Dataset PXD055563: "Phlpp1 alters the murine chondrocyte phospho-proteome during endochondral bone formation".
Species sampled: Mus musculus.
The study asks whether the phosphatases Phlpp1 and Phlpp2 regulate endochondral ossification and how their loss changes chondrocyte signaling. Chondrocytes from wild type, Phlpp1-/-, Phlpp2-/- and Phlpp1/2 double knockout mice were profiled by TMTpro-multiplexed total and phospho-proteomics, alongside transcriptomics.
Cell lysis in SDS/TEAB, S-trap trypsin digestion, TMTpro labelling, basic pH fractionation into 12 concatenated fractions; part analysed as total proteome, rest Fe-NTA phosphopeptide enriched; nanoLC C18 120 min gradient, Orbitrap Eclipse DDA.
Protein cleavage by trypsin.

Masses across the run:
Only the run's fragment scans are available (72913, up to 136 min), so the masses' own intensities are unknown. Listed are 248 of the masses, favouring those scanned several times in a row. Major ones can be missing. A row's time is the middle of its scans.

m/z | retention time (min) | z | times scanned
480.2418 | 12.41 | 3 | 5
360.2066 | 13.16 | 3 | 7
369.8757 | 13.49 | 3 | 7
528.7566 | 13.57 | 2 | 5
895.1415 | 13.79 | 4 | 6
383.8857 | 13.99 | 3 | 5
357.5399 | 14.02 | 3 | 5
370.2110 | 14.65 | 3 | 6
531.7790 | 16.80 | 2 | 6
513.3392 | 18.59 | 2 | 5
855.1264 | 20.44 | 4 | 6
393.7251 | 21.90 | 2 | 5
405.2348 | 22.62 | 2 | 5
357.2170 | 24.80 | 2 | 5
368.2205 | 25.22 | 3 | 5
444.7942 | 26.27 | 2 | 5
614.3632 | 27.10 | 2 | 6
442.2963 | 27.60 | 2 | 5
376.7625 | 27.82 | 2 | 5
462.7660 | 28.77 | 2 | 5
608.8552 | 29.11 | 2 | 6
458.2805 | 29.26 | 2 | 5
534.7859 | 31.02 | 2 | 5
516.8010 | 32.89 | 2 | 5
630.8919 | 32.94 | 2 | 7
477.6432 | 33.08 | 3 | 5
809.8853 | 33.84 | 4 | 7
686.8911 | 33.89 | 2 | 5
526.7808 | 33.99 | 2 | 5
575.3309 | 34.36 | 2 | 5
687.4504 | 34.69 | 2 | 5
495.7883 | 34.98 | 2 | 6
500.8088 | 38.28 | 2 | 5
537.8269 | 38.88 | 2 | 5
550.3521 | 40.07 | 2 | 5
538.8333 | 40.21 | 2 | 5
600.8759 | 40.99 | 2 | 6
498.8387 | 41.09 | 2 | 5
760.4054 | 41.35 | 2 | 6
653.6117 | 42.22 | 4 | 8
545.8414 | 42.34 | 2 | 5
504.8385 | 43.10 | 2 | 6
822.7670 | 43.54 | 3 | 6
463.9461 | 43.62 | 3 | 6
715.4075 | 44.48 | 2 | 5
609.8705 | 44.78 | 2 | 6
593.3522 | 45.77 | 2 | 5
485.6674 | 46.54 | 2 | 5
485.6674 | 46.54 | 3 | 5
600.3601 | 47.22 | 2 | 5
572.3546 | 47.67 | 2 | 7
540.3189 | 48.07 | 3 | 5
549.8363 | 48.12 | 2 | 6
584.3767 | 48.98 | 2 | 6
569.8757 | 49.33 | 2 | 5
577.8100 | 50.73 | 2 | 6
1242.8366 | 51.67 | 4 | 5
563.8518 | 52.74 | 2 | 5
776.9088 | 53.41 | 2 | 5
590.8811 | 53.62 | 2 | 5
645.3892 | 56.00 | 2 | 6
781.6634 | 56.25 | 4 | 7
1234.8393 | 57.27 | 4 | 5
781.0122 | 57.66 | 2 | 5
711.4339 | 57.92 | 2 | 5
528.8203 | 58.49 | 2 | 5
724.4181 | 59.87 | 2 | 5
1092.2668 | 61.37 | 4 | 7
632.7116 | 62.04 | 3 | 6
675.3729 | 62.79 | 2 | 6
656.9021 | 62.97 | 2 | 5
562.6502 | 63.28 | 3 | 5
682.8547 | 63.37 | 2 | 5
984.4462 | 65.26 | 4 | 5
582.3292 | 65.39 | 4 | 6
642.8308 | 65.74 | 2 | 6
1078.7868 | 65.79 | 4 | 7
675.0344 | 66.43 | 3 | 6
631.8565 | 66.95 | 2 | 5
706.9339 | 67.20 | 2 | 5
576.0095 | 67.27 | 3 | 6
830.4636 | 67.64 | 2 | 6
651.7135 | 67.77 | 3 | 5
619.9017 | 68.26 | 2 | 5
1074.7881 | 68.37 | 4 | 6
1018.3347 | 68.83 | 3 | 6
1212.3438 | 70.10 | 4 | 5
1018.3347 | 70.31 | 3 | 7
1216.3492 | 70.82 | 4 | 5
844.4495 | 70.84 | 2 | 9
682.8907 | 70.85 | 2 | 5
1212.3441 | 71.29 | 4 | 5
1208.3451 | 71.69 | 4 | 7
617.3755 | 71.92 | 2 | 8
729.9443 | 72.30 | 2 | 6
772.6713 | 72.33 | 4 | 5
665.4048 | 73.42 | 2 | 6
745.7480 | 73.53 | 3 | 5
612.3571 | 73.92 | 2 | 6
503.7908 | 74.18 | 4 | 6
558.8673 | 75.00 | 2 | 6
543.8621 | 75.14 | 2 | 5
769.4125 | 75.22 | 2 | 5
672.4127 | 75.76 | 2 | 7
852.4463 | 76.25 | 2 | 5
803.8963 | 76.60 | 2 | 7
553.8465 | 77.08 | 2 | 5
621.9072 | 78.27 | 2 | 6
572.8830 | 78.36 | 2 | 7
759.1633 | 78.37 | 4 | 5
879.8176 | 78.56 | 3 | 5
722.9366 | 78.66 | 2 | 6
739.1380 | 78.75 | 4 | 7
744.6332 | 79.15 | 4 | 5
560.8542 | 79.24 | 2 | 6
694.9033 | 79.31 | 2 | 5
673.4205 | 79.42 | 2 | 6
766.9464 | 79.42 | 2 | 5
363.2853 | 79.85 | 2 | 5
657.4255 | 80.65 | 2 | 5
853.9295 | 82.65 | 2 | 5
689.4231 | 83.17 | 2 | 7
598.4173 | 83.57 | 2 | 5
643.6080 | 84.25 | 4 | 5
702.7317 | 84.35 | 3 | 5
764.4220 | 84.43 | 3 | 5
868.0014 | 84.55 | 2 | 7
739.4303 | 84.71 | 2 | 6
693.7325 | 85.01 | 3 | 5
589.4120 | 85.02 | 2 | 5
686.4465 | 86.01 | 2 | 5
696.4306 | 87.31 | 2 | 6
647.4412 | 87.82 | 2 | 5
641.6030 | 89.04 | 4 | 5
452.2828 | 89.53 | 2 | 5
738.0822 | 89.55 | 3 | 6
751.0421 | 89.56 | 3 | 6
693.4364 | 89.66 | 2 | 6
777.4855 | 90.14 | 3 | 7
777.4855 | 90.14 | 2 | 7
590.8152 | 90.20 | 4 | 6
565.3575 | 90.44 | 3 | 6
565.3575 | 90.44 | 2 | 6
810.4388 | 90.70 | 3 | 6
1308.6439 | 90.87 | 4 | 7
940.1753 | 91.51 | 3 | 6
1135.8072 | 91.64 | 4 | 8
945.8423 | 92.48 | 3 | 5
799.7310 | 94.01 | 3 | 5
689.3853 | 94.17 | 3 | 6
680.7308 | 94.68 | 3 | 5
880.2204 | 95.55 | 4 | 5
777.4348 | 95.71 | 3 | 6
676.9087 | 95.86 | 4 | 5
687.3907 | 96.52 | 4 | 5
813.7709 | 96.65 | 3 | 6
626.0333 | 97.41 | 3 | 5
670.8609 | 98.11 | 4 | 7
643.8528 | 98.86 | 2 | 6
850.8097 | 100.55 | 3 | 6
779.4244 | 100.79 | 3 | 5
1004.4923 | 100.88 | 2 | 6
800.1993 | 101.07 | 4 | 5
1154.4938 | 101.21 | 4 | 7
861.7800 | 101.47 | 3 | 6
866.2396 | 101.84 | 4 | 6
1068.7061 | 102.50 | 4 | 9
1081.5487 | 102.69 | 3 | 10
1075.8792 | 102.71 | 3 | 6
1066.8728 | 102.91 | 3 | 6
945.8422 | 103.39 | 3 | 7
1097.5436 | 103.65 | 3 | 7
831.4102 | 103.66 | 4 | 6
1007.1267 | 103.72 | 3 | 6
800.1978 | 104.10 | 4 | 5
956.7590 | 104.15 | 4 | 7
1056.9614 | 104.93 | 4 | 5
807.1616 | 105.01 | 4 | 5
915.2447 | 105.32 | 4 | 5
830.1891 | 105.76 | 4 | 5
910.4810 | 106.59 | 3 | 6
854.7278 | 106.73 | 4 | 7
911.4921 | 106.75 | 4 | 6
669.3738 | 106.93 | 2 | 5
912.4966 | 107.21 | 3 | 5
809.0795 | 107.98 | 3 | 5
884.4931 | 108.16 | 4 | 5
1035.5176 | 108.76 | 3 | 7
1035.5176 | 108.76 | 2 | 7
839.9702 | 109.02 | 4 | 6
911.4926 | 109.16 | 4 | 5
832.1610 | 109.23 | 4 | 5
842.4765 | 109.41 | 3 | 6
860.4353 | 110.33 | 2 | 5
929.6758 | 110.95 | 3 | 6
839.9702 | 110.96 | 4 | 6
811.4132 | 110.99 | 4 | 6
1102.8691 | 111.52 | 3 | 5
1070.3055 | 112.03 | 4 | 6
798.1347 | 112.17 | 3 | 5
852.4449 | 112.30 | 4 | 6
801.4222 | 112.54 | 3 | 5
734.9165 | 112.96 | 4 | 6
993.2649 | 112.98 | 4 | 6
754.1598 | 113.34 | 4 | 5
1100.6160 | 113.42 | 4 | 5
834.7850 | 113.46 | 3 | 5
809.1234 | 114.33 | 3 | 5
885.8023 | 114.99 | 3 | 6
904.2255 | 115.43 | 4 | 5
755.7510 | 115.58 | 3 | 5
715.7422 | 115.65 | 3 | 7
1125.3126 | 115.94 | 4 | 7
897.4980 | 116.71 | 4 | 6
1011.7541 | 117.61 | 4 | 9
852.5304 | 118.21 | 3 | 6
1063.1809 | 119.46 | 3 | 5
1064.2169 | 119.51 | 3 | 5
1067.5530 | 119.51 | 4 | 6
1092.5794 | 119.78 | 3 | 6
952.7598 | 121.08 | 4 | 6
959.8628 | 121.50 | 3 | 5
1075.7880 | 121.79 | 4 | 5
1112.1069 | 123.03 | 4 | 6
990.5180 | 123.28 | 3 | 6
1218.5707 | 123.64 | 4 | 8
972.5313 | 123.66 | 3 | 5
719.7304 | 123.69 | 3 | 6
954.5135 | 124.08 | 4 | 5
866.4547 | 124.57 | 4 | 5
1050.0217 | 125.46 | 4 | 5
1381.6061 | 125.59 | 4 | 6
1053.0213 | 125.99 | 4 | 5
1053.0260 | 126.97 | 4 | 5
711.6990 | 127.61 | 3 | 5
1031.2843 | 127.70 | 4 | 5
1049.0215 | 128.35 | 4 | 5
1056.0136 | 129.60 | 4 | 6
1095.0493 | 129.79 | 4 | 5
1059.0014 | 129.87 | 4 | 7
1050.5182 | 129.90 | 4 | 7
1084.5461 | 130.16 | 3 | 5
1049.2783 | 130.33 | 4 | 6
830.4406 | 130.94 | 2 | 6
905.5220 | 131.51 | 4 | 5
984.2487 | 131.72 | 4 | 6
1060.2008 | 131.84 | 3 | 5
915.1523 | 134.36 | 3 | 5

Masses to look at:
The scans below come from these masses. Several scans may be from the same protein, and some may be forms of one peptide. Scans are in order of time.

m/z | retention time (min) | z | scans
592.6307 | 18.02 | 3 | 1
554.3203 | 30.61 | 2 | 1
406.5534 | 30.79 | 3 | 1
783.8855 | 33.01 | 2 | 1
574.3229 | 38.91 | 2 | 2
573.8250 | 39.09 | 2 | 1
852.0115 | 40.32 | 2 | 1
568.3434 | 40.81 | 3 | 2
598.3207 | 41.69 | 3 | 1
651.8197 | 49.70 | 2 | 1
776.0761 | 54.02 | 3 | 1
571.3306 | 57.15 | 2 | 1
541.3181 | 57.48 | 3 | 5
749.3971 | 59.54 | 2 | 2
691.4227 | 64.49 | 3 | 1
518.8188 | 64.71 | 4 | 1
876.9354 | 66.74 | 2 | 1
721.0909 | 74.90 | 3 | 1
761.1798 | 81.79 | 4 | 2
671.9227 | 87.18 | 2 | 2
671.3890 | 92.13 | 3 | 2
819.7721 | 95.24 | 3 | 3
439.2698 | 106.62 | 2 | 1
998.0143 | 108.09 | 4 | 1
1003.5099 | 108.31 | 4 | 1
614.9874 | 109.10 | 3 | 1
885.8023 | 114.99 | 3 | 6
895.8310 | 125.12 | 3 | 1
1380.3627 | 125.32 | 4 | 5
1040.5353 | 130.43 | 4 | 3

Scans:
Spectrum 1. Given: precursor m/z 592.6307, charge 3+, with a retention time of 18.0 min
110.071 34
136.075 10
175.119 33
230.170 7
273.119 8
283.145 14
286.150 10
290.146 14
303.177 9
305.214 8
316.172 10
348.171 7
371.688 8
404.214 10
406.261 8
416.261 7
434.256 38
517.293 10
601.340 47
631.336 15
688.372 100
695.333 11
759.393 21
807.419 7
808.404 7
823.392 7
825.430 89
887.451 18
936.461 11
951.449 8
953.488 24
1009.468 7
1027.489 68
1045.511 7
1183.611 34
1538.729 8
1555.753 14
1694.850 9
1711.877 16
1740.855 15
Explained peaks: 175.119 = y1; 303.177 = y2; 416.261 = y3; 601.340 = y5; 688.372 = y6; 825.430 = y7; 953.488 = y8; 434.256 = b1; 695.333 = b3; 823.392 = b4; 951.449 = b5; 286.150 = y2-NH3; 807.419 = y7-H2O; 808.404 = y7-NH3; 404.214 = y7-H2O^2; 936.461 = y8-NH3; 517.293 = b2-CH4SO; 631.336 = b3-CH4SO; 759.393 = b4-CH4SO; 887.451 = b5-CH4SO; 406.261 = a1; 273.119 = SGQ internal; 110.071 = Imm-H; 305.214 = cleaved tag
Peptide call: (+304.21)-EM(+15.99)NQQHSGQIQR, probability 0.99
Source protein: DNA excision repair protein ERCC-5 (Ercc5, P35689)

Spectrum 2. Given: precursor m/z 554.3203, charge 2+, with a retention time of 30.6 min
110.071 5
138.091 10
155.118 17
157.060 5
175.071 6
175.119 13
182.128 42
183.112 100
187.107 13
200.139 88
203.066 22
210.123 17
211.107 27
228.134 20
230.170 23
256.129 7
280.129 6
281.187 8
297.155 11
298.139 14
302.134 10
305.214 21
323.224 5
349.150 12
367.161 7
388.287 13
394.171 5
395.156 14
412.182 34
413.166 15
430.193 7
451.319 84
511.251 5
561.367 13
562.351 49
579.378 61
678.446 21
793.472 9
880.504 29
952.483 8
Explained peaks: 451.319 = y1; 579.378 = y2; 678.446 = y3; 793.472 = y4; 880.504 = y5; 228.134 = b2; 430.193 = b4; 561.367 = y2-H2O; 562.351 = y2-NH3; 210.123 = b2-H2O; 211.107 = b2-NH3; 297.155 = b3-H2O; 298.139 = b3-NH3; 412.182 = b4-H2O; 413.166 = b4-NH3; 511.251 = b5-H2O; 200.139 = a2; 175.071 = SD-CO internal; 187.107 = VS internal; 203.066 = SD internal; 302.134 = VSD internal; 305.214 = cleaved tag
Peptide call: QVSDVQK(+304.21), probability 0.99
Source protein: Transcription intermediary factor 1-beta (Trim28, Q62318)

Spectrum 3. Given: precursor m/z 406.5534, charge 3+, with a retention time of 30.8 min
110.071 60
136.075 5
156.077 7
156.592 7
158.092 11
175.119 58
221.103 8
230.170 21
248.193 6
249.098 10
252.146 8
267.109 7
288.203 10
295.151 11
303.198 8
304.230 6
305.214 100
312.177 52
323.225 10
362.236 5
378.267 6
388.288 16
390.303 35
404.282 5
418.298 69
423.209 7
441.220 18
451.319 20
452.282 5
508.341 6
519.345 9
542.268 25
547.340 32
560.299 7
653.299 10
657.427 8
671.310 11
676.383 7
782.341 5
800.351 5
Explained peaks: 175.119 = y1; 312.177 = y2; 156.592 = y2^2; 441.220 = y3; 542.268 = y4; 671.310 = y5; 800.351 = y6; 418.298 = b1; 547.340 = b2; 676.383 = b3; 158.092 = y1-NH3; 295.151 = y2-NH3; 423.209 = y3-H2O; 653.299 = y5-H2O; 782.341 = y6-H2O; 390.303 = a1; 519.345 = a2; 249.098 = EH-H2O internal; 267.109 = EH internal; 110.071 = Imm-H; 305.214 = cleaved tag
Peptide call: (+304.21)-LEETEHR, probability 0.99
Source protein: Probable ATP-dependent RNA helicase DDX10 (Ddx10, Q80Y44)

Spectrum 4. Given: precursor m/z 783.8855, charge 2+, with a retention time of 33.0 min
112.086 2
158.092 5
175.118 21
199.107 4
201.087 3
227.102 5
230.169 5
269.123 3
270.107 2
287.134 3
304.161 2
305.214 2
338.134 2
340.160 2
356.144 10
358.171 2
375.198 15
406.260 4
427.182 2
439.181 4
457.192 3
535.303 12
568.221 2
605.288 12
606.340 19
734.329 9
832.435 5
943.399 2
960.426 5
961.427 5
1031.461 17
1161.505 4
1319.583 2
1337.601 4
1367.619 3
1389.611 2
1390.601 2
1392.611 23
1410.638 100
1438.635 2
Explained peaks: 175.118 = y1; 304.161 = y2; 375.198 = y3; 605.288 = y5; 734.329 = y6; 960.426 = y8; 1031.461 = y9; 406.260 = b1; 535.303 = b2; 606.340 = b3; 832.435 = b5; 158.092 = y1-NH3; 287.134 = y2-NH3; 358.171 = y3-NH3; 943.399 = y8-NH3; 338.134 = PEE-H2O internal; 356.144 = PEE internal; 427.182 = EAPE internal; 457.192 = PEET internal; 112.086 = Imm-R-NH3; 305.214 = cleaved tag; 961.427 = y8+i
Peptide call: (+304.21)-TEAPEETEAER picked at isotope +1, probability 0.99
Source protein: Bcl-2-like protein 1 (Bcl2l1, Q64373)

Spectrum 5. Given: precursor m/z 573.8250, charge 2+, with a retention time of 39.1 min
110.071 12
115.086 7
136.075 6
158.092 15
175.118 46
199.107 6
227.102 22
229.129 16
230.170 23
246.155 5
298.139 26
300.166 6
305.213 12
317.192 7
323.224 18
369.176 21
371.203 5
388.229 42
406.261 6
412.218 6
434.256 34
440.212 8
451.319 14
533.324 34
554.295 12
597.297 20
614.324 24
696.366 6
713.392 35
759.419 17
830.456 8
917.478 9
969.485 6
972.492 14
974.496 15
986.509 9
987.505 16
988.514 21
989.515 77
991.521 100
Explained peaks: 175.118 = y1; 246.155 = y2; 317.192 = y3; 388.229 = y4; 614.324 = y6; 713.392 = y7; 434.256 = b1; 533.324 = b2; 759.419 = b4; 830.456 = b5; 158.092 = y1-NH3; 229.129 = y2-NH3; 300.166 = y3-NH3; 371.203 = y4-NH3; 597.297 = y6-NH3; 696.366 = y7-NH3; 406.261 = a1; 199.107 = PE-CO internal; 227.102 = PE internal; 298.139 = PEA internal; 369.176 = PEAA internal; 440.212 = PEAAA internal; 305.213 = cleaved tag
Peptide call: (+304.21)-EVPEAAAR, probability 0.99
Source protein: DNA excision repair protein ERCC-5 (Ercc5, P35689)

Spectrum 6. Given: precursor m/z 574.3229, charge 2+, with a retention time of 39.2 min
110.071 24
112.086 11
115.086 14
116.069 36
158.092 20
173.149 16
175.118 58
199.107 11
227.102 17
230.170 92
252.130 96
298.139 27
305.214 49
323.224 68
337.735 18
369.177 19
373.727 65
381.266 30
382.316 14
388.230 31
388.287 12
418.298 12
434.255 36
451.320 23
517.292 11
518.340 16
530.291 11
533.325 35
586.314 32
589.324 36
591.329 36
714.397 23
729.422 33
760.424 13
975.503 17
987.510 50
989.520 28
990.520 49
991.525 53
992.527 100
Explained peaks: 175.118 = y1; 388.230 = y4; 434.255 = b1; 533.325 = b2; 158.092 = y1-NH3; 112.086 = Imm-R-NH3; 305.214 = cleaved tag
Peptide call: (+304.21)-EVPEAAAR picked at isotope +1, probability 0.55
Source protein: DNA excision repair protein ERCC-5 (Ercc5, P35689), if the peptide is right

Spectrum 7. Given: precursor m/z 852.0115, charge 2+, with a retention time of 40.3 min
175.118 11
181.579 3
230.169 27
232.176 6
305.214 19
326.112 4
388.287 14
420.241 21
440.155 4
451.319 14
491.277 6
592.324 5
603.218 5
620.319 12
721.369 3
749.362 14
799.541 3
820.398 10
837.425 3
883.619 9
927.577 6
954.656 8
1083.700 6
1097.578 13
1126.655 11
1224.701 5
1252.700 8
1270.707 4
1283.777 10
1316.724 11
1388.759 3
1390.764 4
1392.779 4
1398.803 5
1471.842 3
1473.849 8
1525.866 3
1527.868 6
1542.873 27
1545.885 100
Explained peaks: 451.319 = y1; 883.619 = y2; 954.656 = y3; 1083.700 = y4; 1283.777 = y6; 420.241 = b1; 491.277 = b2; 620.319 = b3; 749.362 = b4; 820.398 = b5; 1252.700 = b6; 592.324 = a3; 721.369 = a4; 1224.701 = a6; 305.214 = cleaved tag
Peptide call: (+304.21)-DAEEAK(+304.21)K(+304.21), probability 0.99
Source protein: Alpha-1-antiproteinase (SERPINA1, P34955, Bos taurus), a common contaminant

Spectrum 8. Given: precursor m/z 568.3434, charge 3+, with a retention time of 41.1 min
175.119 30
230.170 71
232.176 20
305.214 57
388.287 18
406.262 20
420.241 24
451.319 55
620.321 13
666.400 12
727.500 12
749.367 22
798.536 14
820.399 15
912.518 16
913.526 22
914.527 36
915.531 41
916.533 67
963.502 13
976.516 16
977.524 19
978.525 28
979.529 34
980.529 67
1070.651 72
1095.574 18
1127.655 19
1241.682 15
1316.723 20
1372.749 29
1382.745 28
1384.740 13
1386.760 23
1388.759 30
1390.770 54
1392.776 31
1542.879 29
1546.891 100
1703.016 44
The same neutral mass as scan 7, in a different charge state. Recurring here: scan 7's b1, b3, b4, b5 and y1.
Explained peaks: 451.319 = y1; 420.241 = b1; 620.321 = b3; 749.367 = b4; 820.399 = b5; 1703.016 = precursor; 305.214 = cleaved tag
Peptide call: (+304.21)-DAEEAK(+304.21)K(+304.21), probability 0.90
Source protein: Alpha-1-antiproteinase (SERPINA1, P34955, Bos taurus), a common contaminant

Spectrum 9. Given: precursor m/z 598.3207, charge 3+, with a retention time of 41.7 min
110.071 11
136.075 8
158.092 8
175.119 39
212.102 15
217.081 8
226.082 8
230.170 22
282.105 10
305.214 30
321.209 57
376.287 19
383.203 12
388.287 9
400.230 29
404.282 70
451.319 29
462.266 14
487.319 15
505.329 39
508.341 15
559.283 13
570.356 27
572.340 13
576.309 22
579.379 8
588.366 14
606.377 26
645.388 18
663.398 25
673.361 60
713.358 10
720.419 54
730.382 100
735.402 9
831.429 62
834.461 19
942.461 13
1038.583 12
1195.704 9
Explained peaks: 175.119 = y1; 462.266 = y4; 576.309 = y5; 673.361 = y6; 730.382 = y7; 831.429 = y8; 404.282 = b1; 505.329 = b2; 606.377 = b3; 663.398 = b4; 720.419 = b5; 834.461 = b6; 158.092 = y1-NH3; 559.283 = y5-NH3; 713.358 = y7-NH3; 942.461 = y9-NH3; 487.319 = b2-H2O; 588.366 = b3-H2O; 645.388 = b4-H2O; 376.287 = a1; 212.102 = PN internal; 305.214 = cleaved tag
Peptide call: (+304.21)-VTTGGNQTGPNSSIR, probability 0.99
Source protein: Mitochondrial antiviral-signaling protein (Mavs, Q8VCF0)

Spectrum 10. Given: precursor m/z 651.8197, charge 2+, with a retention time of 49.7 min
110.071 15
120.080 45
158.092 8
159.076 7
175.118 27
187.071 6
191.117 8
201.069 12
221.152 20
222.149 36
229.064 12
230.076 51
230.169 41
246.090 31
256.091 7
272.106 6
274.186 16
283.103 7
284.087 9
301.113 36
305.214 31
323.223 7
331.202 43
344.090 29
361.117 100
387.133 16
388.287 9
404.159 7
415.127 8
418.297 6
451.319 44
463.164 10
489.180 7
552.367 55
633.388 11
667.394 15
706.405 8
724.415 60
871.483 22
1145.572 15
Explained peaks: 451.319 = y1; 552.367 = y2; 667.394 = y3; 724.415 = y4; 871.483 = y5; 246.090 = b2; 361.117 = b3; 706.405 = y4-H2O; 229.064 = b2-NH3; 344.090 = b3-NH3; 415.127 = b4-NH3; 159.076 = DA-CO internal; 187.071 = DA internal; 230.076 = ND internal; 301.113 = NDA internal; 120.080 = Imm-F; 305.214 = cleaved tag
Peptide call: MNDAFGDTK(+304.21), probability 0.99
Source protein: Transcription intermediary factor 1-beta (Trim28, Q62318)

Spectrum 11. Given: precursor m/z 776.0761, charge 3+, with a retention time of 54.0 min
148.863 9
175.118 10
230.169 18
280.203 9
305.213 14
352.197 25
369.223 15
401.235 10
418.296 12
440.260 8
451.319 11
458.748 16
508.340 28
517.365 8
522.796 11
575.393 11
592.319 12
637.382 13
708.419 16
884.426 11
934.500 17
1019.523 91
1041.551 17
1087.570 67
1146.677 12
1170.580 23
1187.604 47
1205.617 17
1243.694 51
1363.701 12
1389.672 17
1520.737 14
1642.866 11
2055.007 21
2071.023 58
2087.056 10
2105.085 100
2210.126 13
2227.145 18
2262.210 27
Explained peaks: 175.118 = y1; 369.223 = y3; 440.260 = y4; 418.296 = b1; 517.365 = b2; 1243.694 = b9; 352.197 = y3-NH3; 305.213 = cleaved tag
Peptide call: (+304.21)-IVAERPGTN(+0.98)STGP(+15.99)GPMAPPR, probability 0.40 or (+304.21)-IVAERPGTN(+0.98)STGPGPM(+15.99)APPR, probability 0.35 or (+304.21)-IVAERPGTN(+0.98)STGPGP(+15.99)MAPPR, probability 0.10
The peaks do not settle the modification site.
Source protein: Transcription intermediary factor 1-beta (Trim28, Q62318)

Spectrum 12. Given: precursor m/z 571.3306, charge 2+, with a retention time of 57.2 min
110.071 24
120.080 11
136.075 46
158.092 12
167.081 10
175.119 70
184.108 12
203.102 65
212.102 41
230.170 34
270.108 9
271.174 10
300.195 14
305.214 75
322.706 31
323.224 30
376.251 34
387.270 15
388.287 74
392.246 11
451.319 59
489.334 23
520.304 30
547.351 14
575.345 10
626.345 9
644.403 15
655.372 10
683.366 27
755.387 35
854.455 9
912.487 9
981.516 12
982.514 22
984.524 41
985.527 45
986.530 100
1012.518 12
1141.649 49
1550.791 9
Explained peaks: 175.119 = y1; 387.270 = y3; 392.246 = b1; 626.345 = b3; 755.387 = b4; 854.455 = b5; 158.092 = y1-NH3; 271.174 = y2-NH3; 1141.649 = precursor; 136.075 = Imm-Y; 305.214 = cleaved tag
Peptide call: (+304.21)-SAYEVIR, probability 0.98
Source protein: Nucleolar pre-ribosomal-associated protein 1 (Urb1, Q571H0)

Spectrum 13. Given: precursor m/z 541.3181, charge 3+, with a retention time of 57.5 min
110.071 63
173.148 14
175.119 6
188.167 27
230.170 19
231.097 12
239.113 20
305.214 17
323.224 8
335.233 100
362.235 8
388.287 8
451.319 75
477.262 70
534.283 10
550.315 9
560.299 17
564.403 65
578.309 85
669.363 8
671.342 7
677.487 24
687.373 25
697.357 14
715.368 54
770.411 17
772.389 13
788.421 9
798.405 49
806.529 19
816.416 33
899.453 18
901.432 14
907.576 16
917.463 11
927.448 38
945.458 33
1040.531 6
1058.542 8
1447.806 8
Explained peaks: 451.319 = y1; 564.403 = y2; 677.487 = y3; 806.529 = y4; 907.576 = y5; 362.235 = b1; 477.262 = b2; 578.309 = b3; 715.368 = b4; 816.416 = b5; 945.458 = b6; 1058.542 = b7; 560.299 = b3-H2O; 697.357 = b4-H2O; 798.405 = b5-H2O; 927.448 = b6-H2O; 1040.531 = b7-H2O; 550.315 = a3; 687.373 = a4; 788.421 = a5; 917.463 = a6; 231.097 = TE internal; 239.113 = TH internal; 110.071 = Imm-H; 305.214 = cleaved tag
Peptide call: (+304.21)-GN(+0.98)THTEILK(+304.21), probability 0.99
Source protein: Alpha-1-antiproteinase (SERPINA1, P34955, Bos taurus), a common contaminant

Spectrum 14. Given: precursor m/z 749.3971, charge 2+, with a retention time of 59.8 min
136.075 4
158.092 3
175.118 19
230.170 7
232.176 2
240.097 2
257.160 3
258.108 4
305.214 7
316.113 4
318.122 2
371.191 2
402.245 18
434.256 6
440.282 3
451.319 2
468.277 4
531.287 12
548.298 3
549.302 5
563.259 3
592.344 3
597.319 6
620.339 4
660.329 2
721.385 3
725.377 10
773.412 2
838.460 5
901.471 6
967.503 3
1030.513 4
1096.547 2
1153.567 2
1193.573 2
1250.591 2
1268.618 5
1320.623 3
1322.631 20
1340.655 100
Explained peaks: 175.118 = y1; 402.245 = y4; 531.287 = y5; 660.329 = y6; 773.412 = y7; 901.471 = y8; 1030.513 = y9; 468.277 = b1; 597.319 = b2; 725.377 = b3; 838.460 = b4; 967.503 = b5; 1096.547 = b6; 1153.567 = b7; 158.092 = y1-NH3; 257.160 = y2-NH3; 440.282 = a1; 240.097 = EGA-H2O internal; 258.108 = EGA internal; 316.113 = EEG internal; 371.191 = EQI internal; 136.075 = Imm-Y; 305.214 = cleaved tag
Peptide call: (+304.21)-YEQIEEGAVR, probability 0.99
Source protein: Obscurin-like protein 1 (Obsl1, D3YYU8)

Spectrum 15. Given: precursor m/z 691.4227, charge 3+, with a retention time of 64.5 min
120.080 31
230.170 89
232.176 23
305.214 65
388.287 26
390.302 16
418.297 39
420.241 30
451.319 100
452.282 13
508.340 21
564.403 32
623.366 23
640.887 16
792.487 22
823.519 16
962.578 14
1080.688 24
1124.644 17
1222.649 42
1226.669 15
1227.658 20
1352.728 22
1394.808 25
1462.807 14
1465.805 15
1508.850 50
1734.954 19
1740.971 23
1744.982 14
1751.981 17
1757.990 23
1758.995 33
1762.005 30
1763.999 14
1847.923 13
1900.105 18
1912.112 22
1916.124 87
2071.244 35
Explained peaks: 451.319 = y1; 564.403 = y2; 792.487 = y4; 1222.649 = y8; 418.297 = b1; 1080.688 = b4; 640.887 = b6^2; 1394.808 = b7; 1508.850 = b8; 390.302 = a1; 305.214 = cleaved tag
Peptide call: (+304.21)-LK(+304.21)ETAENNLK(+304.21), probability 0.99
Source protein: Heat shock protein 105 kDa (Hsph1, Q61699)

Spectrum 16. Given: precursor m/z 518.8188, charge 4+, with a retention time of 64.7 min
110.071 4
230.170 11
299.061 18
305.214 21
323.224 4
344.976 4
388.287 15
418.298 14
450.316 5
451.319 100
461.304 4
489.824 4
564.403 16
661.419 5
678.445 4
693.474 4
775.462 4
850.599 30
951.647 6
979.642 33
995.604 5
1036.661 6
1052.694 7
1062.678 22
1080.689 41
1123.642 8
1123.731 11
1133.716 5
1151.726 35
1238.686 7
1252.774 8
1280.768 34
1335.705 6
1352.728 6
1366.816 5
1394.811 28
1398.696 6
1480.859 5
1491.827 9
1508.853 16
Same neutral mass as scan 15, at another charge and at about the same time. The peaks in common include scan 15's b1, b4, b7, b8, y1 and y2.
Explained peaks: 451.319 = y1; 564.403 = y2; 678.445 = y3; 418.298 = b1; 850.599 = b2; 979.642 = b3; 1080.689 = b4; 1151.726 = b5; 1280.768 = b6; 1394.811 = b7; 1508.853 = b8; 661.419 = y3-NH3; 775.462 = y4-NH3; 1062.678 = b4-H2O; 1133.716 = b5-H2O; 1491.827 = b8-NH3; 951.647 = a3; 1052.694 = a4; 1123.731 = a5; 1252.774 = a6; 1366.816 = a7; 1480.859 = a8; 305.214 = cleaved tag
Peptide call: (+304.21)-LK(+304.21)ETAENNLK(+304.21), probability 0.99
Source protein: Heat shock protein 105 kDa (Hsph1, Q61699)

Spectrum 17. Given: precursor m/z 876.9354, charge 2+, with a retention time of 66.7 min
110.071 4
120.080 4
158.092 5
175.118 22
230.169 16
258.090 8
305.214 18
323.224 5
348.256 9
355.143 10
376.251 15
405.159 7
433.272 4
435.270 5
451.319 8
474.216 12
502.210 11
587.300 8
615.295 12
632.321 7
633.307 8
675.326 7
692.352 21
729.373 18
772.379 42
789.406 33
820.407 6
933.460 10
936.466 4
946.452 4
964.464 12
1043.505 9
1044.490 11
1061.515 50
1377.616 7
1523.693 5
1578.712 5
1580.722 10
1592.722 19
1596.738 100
Explained peaks: 175.118 = y1; 435.270 = y3; 789.406 = y6; 933.460 = y8; 1377.616 = y13; 376.251 = b1; 433.272 = b2; 692.352 = b5; 820.407 = b6; 964.464 = b8; 1061.515 = b9; 158.092 = y1-NH3; 675.326 = y5-NH3; 772.379 = y6-NH3; 946.452 = b8-H2O; 1043.505 = b9-H2O; 1044.490 = b9-NH3; 348.256 = a1; 936.466 = a8; 258.090 = PC(+57.02) internal; 355.143 = PPC(+57.02) internal; 405.159 = PC(+57.02)F internal; 502.210 = PPC(+57.02)F internal; 615.295 = PPC(+57.02)FL internal; 120.080 = Imm-F; 305.214 = cleaved tag
Peptide call: (+304.21)-AGSGDQGSPPC(+57.02)FLR, probability 0.99
Source protein: Obscurin-like protein 1 (Obsl1, D3YYU8)

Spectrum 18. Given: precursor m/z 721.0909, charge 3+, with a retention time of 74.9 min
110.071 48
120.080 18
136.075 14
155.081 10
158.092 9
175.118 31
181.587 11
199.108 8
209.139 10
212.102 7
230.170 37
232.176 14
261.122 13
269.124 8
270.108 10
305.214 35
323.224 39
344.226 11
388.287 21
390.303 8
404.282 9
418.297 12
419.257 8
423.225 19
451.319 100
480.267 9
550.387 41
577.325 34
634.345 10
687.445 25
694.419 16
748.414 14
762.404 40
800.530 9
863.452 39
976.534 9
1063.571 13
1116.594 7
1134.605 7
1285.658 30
Explained peaks: 451.319 = y1; 550.387 = y2; 687.445 = y3; 344.226 = y3^2; 800.530 = y4; 419.257 = b1; 577.325 = b3; 634.345 = b4; 762.404 = b5; 863.452 = b6; 976.534 = b7; 1063.571 = b8; 1134.605 = b9; 1116.594 = b9-H2O; 110.071 = Imm-H; 305.214 = cleaved tag
Peptide call: (+304.21)-NSAGQTLSAVQLHVK(+304.21), probability 0.99
Source protein: Obscurin-like protein 1 (Obsl1, D3YYU8)

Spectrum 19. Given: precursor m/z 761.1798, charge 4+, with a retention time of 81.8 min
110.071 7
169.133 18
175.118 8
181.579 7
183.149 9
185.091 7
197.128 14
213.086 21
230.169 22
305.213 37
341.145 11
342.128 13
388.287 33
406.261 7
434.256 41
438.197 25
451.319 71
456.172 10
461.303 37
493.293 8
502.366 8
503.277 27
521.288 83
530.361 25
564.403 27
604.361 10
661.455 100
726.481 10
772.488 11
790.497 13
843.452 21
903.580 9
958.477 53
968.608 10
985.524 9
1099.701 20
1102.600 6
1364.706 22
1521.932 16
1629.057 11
Explained peaks: 451.319 = y1; 564.403 = y2; 661.455 = y3; 790.497 = y4; 903.580 = y5; 1099.701 = y7; 1629.057 = y9; 434.256 = b1; 521.288 = b2; 843.452 = b5; 958.477 = b6; 772.488 = y4-H2O; 503.277 = b2-H2O; 406.261 = a1; 493.293 = a2; 169.133 = PV-CO internal; 185.091 = SP internal; 197.128 = PV internal; 213.086 = DP internal; 341.145 = PQD internal; 342.128 = PDE internal; 438.197 = PPQD internal; 456.172 = QDPD internal; 502.366 = PK(+304.21)-CO internal; 530.361 = PK(+304.21) internal; 726.481 = PK(+304.21)PV internal; 968.608 = PK(+304.21)PVLE internal; 985.524 = PDENPK(+304.21) internal; 305.213 = cleaved tag
Peptide call: (+304.21)-ESPPQDPDENPK(+304.21)PVLEPLK(+304.21), probability 0.99
Source protein: Obscurin-like protein 1 (Obsl1, D3YYU8)

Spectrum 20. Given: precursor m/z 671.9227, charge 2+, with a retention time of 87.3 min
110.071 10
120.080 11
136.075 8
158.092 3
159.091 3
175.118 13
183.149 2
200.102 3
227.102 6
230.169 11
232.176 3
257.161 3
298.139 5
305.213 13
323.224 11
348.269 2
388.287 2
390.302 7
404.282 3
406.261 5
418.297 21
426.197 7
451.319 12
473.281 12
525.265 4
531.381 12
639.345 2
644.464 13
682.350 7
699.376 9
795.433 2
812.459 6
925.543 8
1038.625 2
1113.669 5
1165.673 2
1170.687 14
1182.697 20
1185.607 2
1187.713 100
Explained peaks: 175.118 = y1; 473.281 = y4; 699.376 = y6; 812.459 = y7; 925.543 = y8; 418.297 = b1; 531.381 = b2; 644.464 = b3; 158.092 = y1-NH3; 257.161 = y2-NH3; 682.350 = y6-NH3; 795.433 = y7-NH3; 390.302 = a1; 298.139 = PEA internal; 426.197 = PEAQ internal; 525.265 = PEAQV internal; 305.213 = cleaved tag
Peptide call: (+304.21)-LILPEAQVR, probability 0.99
Source protein: Obscurin-like protein 1 (Obsl1, D3YYU8)

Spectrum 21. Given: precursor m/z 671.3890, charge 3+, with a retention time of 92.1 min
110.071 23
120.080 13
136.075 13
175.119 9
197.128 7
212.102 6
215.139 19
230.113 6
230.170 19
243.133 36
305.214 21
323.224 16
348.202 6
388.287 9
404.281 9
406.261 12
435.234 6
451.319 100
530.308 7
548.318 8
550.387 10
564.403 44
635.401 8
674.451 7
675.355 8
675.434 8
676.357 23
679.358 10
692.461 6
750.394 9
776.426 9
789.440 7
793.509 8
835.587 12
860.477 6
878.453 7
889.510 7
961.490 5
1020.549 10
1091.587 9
Explained peaks: 451.319 = y1; 564.403 = y2; 692.461 = y3; 793.509 = y4; 243.133 = b2; 776.426 = b7; 889.510 = b8; 1020.549 = b9; 1091.587 = b10; 674.451 = y3-H2O; 675.434 = y3-NH3; 215.139 = a2; 197.128 = VP internal; 212.102 = QT-H2O internal; 230.113 = QT internal; 348.202 = PLH internal; 435.234 = PLHS internal; 548.318 = PLHSL internal; 679.358 = PLHSLM internal; 110.071 = Imm-H; 305.214 = cleaved tag
Peptide call: IEVPLHSLMAQTQLK(+304.21), probability 0.99
Source protein: Heat shock protein 105 kDa (Hsph1, Q61699)

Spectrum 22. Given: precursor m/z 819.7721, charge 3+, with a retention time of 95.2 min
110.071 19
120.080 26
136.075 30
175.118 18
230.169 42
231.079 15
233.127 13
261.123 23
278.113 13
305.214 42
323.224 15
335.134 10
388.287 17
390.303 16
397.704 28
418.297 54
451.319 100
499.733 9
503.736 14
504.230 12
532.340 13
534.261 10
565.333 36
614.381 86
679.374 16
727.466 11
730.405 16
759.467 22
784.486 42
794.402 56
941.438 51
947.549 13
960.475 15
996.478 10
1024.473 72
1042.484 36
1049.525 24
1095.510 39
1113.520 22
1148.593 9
Explained peaks: 451.319 = y1; 614.381 = y2; 727.466 = y3; 784.486 = y4; 947.549 = y5; 418.297 = b1; 565.333 = b2; 679.374 = b3; 794.402 = b4; 941.438 = b5; 1042.484 = b6; 1113.520 = b7; 730.405 = b4-CH4SO; 1024.473 = b6-H2O; 1049.525 = b7-CH4SO; 1095.510 = b7-H2O; 1148.593 = b8-CH4SO; 390.303 = a1; 278.113 = NY internal; 335.134 = NYG internal; 136.075 = Imm-Y; 305.214 = cleaved tag
Peptide call: (+304.21)-LM(+15.99)NDM(+15.99)TAVALNYGIYK(+304.21), probability 0.99
Source protein: Heat shock protein 105 kDa (Hsph1, Q61699)

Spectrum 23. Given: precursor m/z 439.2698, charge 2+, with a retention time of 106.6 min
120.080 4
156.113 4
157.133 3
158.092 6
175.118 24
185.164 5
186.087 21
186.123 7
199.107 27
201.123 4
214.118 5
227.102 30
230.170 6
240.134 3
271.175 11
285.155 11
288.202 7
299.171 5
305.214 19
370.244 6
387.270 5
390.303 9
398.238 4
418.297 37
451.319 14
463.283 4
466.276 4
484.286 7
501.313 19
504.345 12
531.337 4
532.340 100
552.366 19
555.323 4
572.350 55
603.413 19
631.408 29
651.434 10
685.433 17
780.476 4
Explained peaks: none made
Peptide call: no peptide assigned

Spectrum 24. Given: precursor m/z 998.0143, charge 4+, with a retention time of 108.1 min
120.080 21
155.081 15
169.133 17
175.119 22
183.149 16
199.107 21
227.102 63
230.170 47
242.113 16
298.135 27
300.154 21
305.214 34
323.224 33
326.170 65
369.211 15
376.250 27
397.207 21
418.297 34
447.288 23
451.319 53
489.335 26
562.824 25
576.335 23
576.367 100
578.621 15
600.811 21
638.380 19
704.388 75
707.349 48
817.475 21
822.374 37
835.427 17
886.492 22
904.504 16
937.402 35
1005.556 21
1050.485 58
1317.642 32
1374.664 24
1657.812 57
Explained peaks: 175.119 = y1; 707.349 = y6; 822.374 = y7; 937.402 = y8; 1050.485 = y9; 1317.642 = y12; 1374.664 = y13; 1657.812 = y16; 418.297 = b1; 489.335 = b2; 576.367 = b3; 817.475 = b6; 904.504 = b7; 1005.556 = b8; 886.492 = b7-H2O; 155.081 = GP internal; 199.107 = PE-CO internal; 227.102 = PE internal; 242.113 = PSG internal; 300.154 = GLE internal; 326.170 = PEV internal; 397.207 = VAPE internal; 305.214 = cleaved tag
Peptide call: (+304.21)-LASPSGSTSSGLEVVAPEVTSAPVSGPGILDDSATIC(+57.02)R, probability 0.90
Source protein: Transcription intermediary factor 1-beta (Trim28, Q62318)

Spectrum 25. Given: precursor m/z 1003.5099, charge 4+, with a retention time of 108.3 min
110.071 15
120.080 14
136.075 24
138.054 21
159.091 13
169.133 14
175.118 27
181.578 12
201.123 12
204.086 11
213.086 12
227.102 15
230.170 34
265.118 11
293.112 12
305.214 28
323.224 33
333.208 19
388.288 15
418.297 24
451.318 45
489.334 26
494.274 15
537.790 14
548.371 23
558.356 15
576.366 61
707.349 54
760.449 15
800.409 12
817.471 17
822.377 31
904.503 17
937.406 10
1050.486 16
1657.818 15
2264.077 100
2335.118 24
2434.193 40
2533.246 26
Explained peaks: 175.118 = y1; 707.349 = y6; 822.377 = y7; 937.406 = y8; 1050.486 = y9; 1657.818 = y16; 2264.077 = y22; 2335.118 = y23; 2434.193 = y24; 2533.246 = y25; 418.297 = b1; 489.334 = b2; 576.366 = b3; 760.449 = b5; 817.471 = b6; 904.503 = b7; 558.356 = b3-H2O; 548.371 = a3; 201.123 = VT internal; 305.214 = cleaved tag
Peptide call: (+304.21)-LASPSGSTSSGLEVVAPEVTSAPVSGPGILDDSATIC(+57.02)R, carrying a sodium ion in place of a proton (+21.982 Da) at an undetermined site, probability 0.40
Source protein: Transcription intermediary factor 1-beta (Trim28, Q62318), if the peptide is right

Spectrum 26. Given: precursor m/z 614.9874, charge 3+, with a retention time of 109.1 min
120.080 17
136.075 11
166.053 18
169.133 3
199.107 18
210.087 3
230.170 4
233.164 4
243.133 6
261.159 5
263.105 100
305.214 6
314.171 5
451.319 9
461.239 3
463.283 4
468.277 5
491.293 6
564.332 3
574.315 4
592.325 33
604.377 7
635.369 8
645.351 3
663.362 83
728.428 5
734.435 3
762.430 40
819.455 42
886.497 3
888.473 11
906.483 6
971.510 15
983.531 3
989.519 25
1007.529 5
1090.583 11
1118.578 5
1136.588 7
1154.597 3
Explained peaks: 166.053 = y1; 263.105 = y2; 463.283 = b2; 592.325 = b3; 663.362 = b4; 762.430 = b5; 819.455 = b6; 906.483 = b7; 1007.529 = b8; 1154.597 = b9; 199.107 = y2-CH4SO; 574.315 = b3-H2O; 645.351 = b4-H2O; 888.473 = b7-H2O; 989.519 = b8-H2O; 1136.588 = b9-H2O; 564.332 = a3; 635.369 = a4; 734.435 = a5; 233.164 = FL-CO internal; 243.133 = LE internal; 261.159 = FL internal; 314.171 = LEA internal; 461.239 = FLEA internal; 120.080 = Imm-F; 305.214 = cleaved tag
Peptide call: (+304.21)-GTEAVGSTFLEAIPM(+15.99), probability 0.95
Source protein: Alpha-1-antiproteinase (SERPINA1, P34955, Bos taurus), a common contaminant

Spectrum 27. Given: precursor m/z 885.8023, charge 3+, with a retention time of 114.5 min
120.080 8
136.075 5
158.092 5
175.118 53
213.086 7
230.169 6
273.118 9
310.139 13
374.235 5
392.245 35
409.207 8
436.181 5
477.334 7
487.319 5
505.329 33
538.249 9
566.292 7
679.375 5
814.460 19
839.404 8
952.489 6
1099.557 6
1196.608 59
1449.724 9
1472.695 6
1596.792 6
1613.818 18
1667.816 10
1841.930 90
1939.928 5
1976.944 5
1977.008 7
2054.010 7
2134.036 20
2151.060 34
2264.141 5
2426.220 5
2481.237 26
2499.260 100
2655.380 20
Explained peaks: 175.118 = y1; 566.292 = y4; 679.375 = y5; 839.404 = y6; 952.489 = y7; 1099.557 = y8; 1196.608 = y9; 1613.818 = y12; 1841.930 = y14; 2054.010 = y16; 2151.060 = y17; 2264.141 = y18; 392.245 = b1; 505.329 = b2; 814.460 = b5; 1977.008 = b14; 158.092 = y1-NH3; 273.118 = y2-NH3; 436.181 = y3-NH3; 1449.724 = y11-NH3; 1596.792 = y12-NH3; 1939.928 = y15-NH3; 2134.036 = y17-NH3; 487.319 = b2-H2O; 477.334 = a2; 2655.380 = precursor; 213.086 = PD internal; 310.139 = PPD internal; 409.207 = PPDV internal; 538.249 = PPDVE internal; 120.080 = Imm-F; 136.075 = Imm-Y
Peptide call: (+304.21)-SLPPDVEFNRPFLC(+57.02)ILYDR, probability 0.99
Source protein: Alpha-1-antiproteinase (SERPINA1, P34955, Bos taurus), a common contaminant

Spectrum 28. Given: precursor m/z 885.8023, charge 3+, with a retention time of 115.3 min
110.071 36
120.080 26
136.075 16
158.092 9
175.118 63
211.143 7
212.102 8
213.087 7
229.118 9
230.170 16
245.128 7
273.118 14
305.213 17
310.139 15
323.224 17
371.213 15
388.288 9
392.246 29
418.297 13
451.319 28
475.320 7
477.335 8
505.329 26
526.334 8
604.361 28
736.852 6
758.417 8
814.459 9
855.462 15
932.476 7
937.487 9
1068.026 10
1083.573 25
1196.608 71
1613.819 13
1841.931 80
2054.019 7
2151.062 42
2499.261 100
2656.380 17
The same precursor as scan 27. The peaks in common include that scan's b2, b5, y1, y9, y12, y14, y16 and y17.
Explained peaks: 175.118 = y1; 1196.608 = y9; 1613.819 = y12; 1841.931 = y14; 2054.019 = y16; 2151.062 = y17; 392.246 = b1; 505.329 = b2; 814.459 = b5; 158.092 = y1-NH3; 273.118 = y2-NH3; 477.335 = a2; 211.143 = LP internal; 213.087 = PD internal; 229.118 = VE internal; 245.128 = PF internal; 310.139 = PPD internal; 120.080 = Imm-F; 136.075 = Imm-Y; 305.213 = cleaved tag
Peptide call: (+304.21)-SLPPDVEFNRPFLC(+57.02)ILYDR, probability 0.90
Source protein: Alpha-1-antiproteinase (SERPINA1, P34955, Bos taurus), a common contaminant

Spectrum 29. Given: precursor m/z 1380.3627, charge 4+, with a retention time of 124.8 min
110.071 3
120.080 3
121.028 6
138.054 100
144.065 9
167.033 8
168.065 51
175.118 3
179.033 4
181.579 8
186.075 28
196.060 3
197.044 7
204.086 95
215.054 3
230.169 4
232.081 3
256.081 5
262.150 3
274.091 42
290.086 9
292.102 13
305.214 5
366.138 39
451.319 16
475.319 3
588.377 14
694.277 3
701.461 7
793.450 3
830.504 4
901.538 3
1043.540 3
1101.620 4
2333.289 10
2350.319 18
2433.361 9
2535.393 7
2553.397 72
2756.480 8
Explained peaks: 451.319 = y1; 588.377 = y2; 701.461 = y3; 830.504 = y4; 901.538 = y5; 1101.620 = y7; 475.319 = b2; 793.450 = b5; 138.054 = ox HexNAc fragment; 144.065 = ox HexNAc fragment; 168.065 = ox HexNAc-2H2O; 186.075 = ox HexNAc-H2O; 204.086 = ox HexNAc; 274.091 = ox NeuAc-H2O; 290.086 = ox NeuGc-H2O; 292.102 = ox NeuAc; 366.138 = ox HexHexNAc; 2350.319 = Y0; 2553.397 = Y1; 2756.480 = Y2; 110.071 = Imm-H; 120.080 = Imm-F; 305.214 = cleaved tag
Peptide call: (+304.21)-GLGFN(+3168.09)LTELAEAEIHK(+304.21), probability 0.90
Source protein: Alpha-1-antiproteinase (SERPINA1, P34955, Bos taurus), a common contaminant

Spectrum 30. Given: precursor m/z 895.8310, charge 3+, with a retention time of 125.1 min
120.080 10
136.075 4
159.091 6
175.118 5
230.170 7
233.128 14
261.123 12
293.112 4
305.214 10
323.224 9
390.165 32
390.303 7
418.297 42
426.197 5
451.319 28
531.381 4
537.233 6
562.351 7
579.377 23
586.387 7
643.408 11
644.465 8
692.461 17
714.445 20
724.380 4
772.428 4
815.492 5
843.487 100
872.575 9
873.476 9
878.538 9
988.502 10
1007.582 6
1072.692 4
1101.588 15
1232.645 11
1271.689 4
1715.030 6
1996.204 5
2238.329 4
Explained peaks: 451.319 = y1; 579.377 = y2; 692.461 = y3; 878.538 = y4; 1007.582 = y5; 873.476 = y11^2; 724.380 = y16^3; 418.297 = b1; 586.387 = b3; 643.408 = b4; 714.445 = b5; 843.487 = b6; 1232.645 = b9; 562.351 = y2-NH3; 390.303 = a1; 815.492 = a6; 233.128 = PY-CO internal; 261.123 = PY internal; 293.112 = YE internal; 390.165 = EPY internal; 426.197 = PAGAE internal; 537.233 = PYEF internal; 120.080 = Imm-F; 136.075 = Imm-Y; 159.091 = Imm-W; 305.214 = cleaved tag
Peptide call: (+304.21)-LPAGAEPYEFVSLEWLQK(+304.21), probability 0.99
Source protein: Ubiquitin carboxyl-terminal hydrolase 48 (Usp48, Q3V0C5)

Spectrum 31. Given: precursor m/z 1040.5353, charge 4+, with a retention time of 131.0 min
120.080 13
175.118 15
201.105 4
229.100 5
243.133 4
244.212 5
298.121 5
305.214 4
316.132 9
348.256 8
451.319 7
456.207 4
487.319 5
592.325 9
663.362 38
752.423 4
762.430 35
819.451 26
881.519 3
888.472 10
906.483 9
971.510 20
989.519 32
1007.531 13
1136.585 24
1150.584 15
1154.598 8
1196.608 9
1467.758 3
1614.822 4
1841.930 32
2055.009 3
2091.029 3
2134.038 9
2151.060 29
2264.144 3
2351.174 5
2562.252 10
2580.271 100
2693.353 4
Relative to scan 27, the neutral mass is about 1503.73 Da heavier. Shared peaks include that scan's y1, y9, y14, y17 and y18.
Explained peaks: 175.118 = y1; 1196.608 = y9; 1841.930 = y14; 2151.060 = y17; 2264.144 = y18; 2351.174 = y19; 592.325 = b3; 663.362 = b4; 762.430 = b5; 819.451 = b6; 906.483 = b7; 1007.531 = b8; 1154.598 = b9; 1467.758 = b12; 2693.353 = b23; 2134.038 = y17-NH3; 2562.252 = y21-NH3; 888.472 = b7-H2O; 989.519 = b8-H2O; 1136.585 = b9-H2O; 201.105 = PM-CO internal; 229.100 = PM internal; 243.133 = LE internal; 298.121 = PMS-H2O internal; 316.132 = PMS internal; 120.080 = Imm-F; 305.214 = cleaved tag
Peptide call: (+304.21)-GTEAVGSTFLEAIPMSLPPDVEFNRPFLC(+57.02)ILYDR, probability 0.90
Source protein: Alpha-1-antiproteinase (SERPINA1, P34955, Bos taurus), a common contaminant

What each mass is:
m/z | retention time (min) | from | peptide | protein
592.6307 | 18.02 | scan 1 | (+304.21)-EM(+15.99)NQQHSGQIQR | Ercc5
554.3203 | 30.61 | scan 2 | QVSDVQK(+304.21) | Trim28
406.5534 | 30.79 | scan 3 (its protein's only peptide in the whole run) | (+304.21)-LEETEHR | Ddx10 (rests on one peptide)
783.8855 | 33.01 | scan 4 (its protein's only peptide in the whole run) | (+304.21)-TEAPEETEAER picked at isotope +1 | Bcl2l1 (rests on one peptide)
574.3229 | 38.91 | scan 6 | (+304.21)-EVPEAAAR picked at isotope +1 (uncertain) | Ercc5, if the peptide is right
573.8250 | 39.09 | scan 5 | (+304.21)-EVPEAAAR | Ercc5
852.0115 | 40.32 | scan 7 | (+304.21)-DAEEAK(+304.21)K(+304.21) | SERPINA1 of Bos taurus, a contaminant
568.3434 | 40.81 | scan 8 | (+304.21)-DAEEAK(+304.21)K(+304.21) | SERPINA1 of Bos taurus, a contaminant
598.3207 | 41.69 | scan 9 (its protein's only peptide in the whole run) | (+304.21)-VTTGGNQTGPNSSIR | Mavs (rests on one peptide)
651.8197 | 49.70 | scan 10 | MNDAFGDTK(+304.21) | Trim28
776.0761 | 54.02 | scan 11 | (+304.21)-IVAERPGTN(+0.98)STGP(+15.99)GPMAPPR (site uncertain) | Trim28
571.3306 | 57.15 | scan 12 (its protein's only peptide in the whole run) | (+304.21)-SAYEVIR | Urb1 (rests on one peptide)
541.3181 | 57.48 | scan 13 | (+304.21)-GN(+0.98)THTEILK(+304.21) | SERPINA1 of Bos taurus, a contaminant
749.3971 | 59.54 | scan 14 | (+304.21)-YEQIEEGAVR | Obsl1
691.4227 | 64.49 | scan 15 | (+304.21)-LK(+304.21)ETAENNLK(+304.21) | Hsph1
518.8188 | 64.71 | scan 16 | (+304.21)-LK(+304.21)ETAENNLK(+304.21) | Hsph1
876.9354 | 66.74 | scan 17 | (+304.21)-AGSGDQGSPPC(+57.02)FLR | Obsl1
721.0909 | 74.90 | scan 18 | (+304.21)-NSAGQTLSAVQLHVK(+304.21) | Obsl1
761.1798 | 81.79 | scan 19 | (+304.21)-ESPPQDPDENPK(+304.21)PVLEPLK(+304.21) | Obsl1
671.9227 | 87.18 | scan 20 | (+304.21)-LILPEAQVR | Obsl1
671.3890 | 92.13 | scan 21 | IEVPLHSLMAQTQLK(+304.21) | Hsph1
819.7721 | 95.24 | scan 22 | (+304.21)-LM(+15.99)NDM(+15.99)TAVALNYGIYK(+304.21) | Hsph1
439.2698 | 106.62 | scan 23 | unknown | -
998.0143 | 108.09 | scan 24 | (+304.21)-LASPSGSTSSGLEVVAPEVTSAPVSGPGILDDSATIC(+57.02)R | Trim28
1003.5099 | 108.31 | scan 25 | (+304.21)-LASPSGSTSSGLEVVAPEVTSAPVSGPGILDDSATIC(+57.02)R, carrying a sodium ion in place of a proton (+21.982 Da) at an undetermined site (only a guess) | Trim28, if the peptide is right
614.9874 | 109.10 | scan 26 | (+304.21)-GTEAVGSTFLEAIPM(+15.99) | SERPINA1 of Bos taurus, a contaminant
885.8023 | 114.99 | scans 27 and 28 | (+304.21)-SLPPDVEFNRPFLC(+57.02)ILYDR | SERPINA1 of Bos taurus, a contaminant
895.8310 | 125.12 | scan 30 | (+304.21)-LPAGAEPYEFVSLEWLQK(+304.21) | Usp48
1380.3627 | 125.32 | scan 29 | (+304.21)-GLGFN(+3168.09)LTELAEAEIHK(+304.21) | SERPINA1 of Bos taurus, a contaminant
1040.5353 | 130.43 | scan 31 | (+304.21)-GTEAVGSTFLEAIPMSLPPDVEFNRPFLC(+57.02)ILYDR | SERPINA1 of Bos taurus, a contaminant

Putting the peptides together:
- Scans 1 and 5: 2 peptides of DNA excision repair protein ERCC-5 (Ercc5, P35689). These scans cover residues 253-264 and 622-629 of its 1170 residues. Scan 6 may belong here too.
- Scans 2, 10, 11 and 24: 4 peptides of Transcription intermediary factor 1-beta (Trim28, Q62318). These scans cover residues 284-290, 409-428, 592-629 and 796-804 of its 834 residues. Scan 25 may belong here too.
- Scans 7, 8, 13, 26, 27, 28, 29 and 31: 6 peptides of Alpha-1-antiproteinase (SERPINA1, P34955, Bos taurus), a common contaminant. These scans cover residues 92-116, 171-177 and 366-399 of its 416 residues.
- Scans 14, 17, 18, 19 and 20: 5 peptides of Obscurin-like protein 1 (Obsl1, D3YYU8). These scans cover residues 3-16, 231-249, 323-337, 386-395 and 773-781 of its 1804 residues.
- Scans 15, 16, 21 and 22: 3 peptides of Heat shock protein 105 kDa (Hsph1, Q61699). These scans cover residues 125-134, 170-185 and 317-331 of its 858 residues.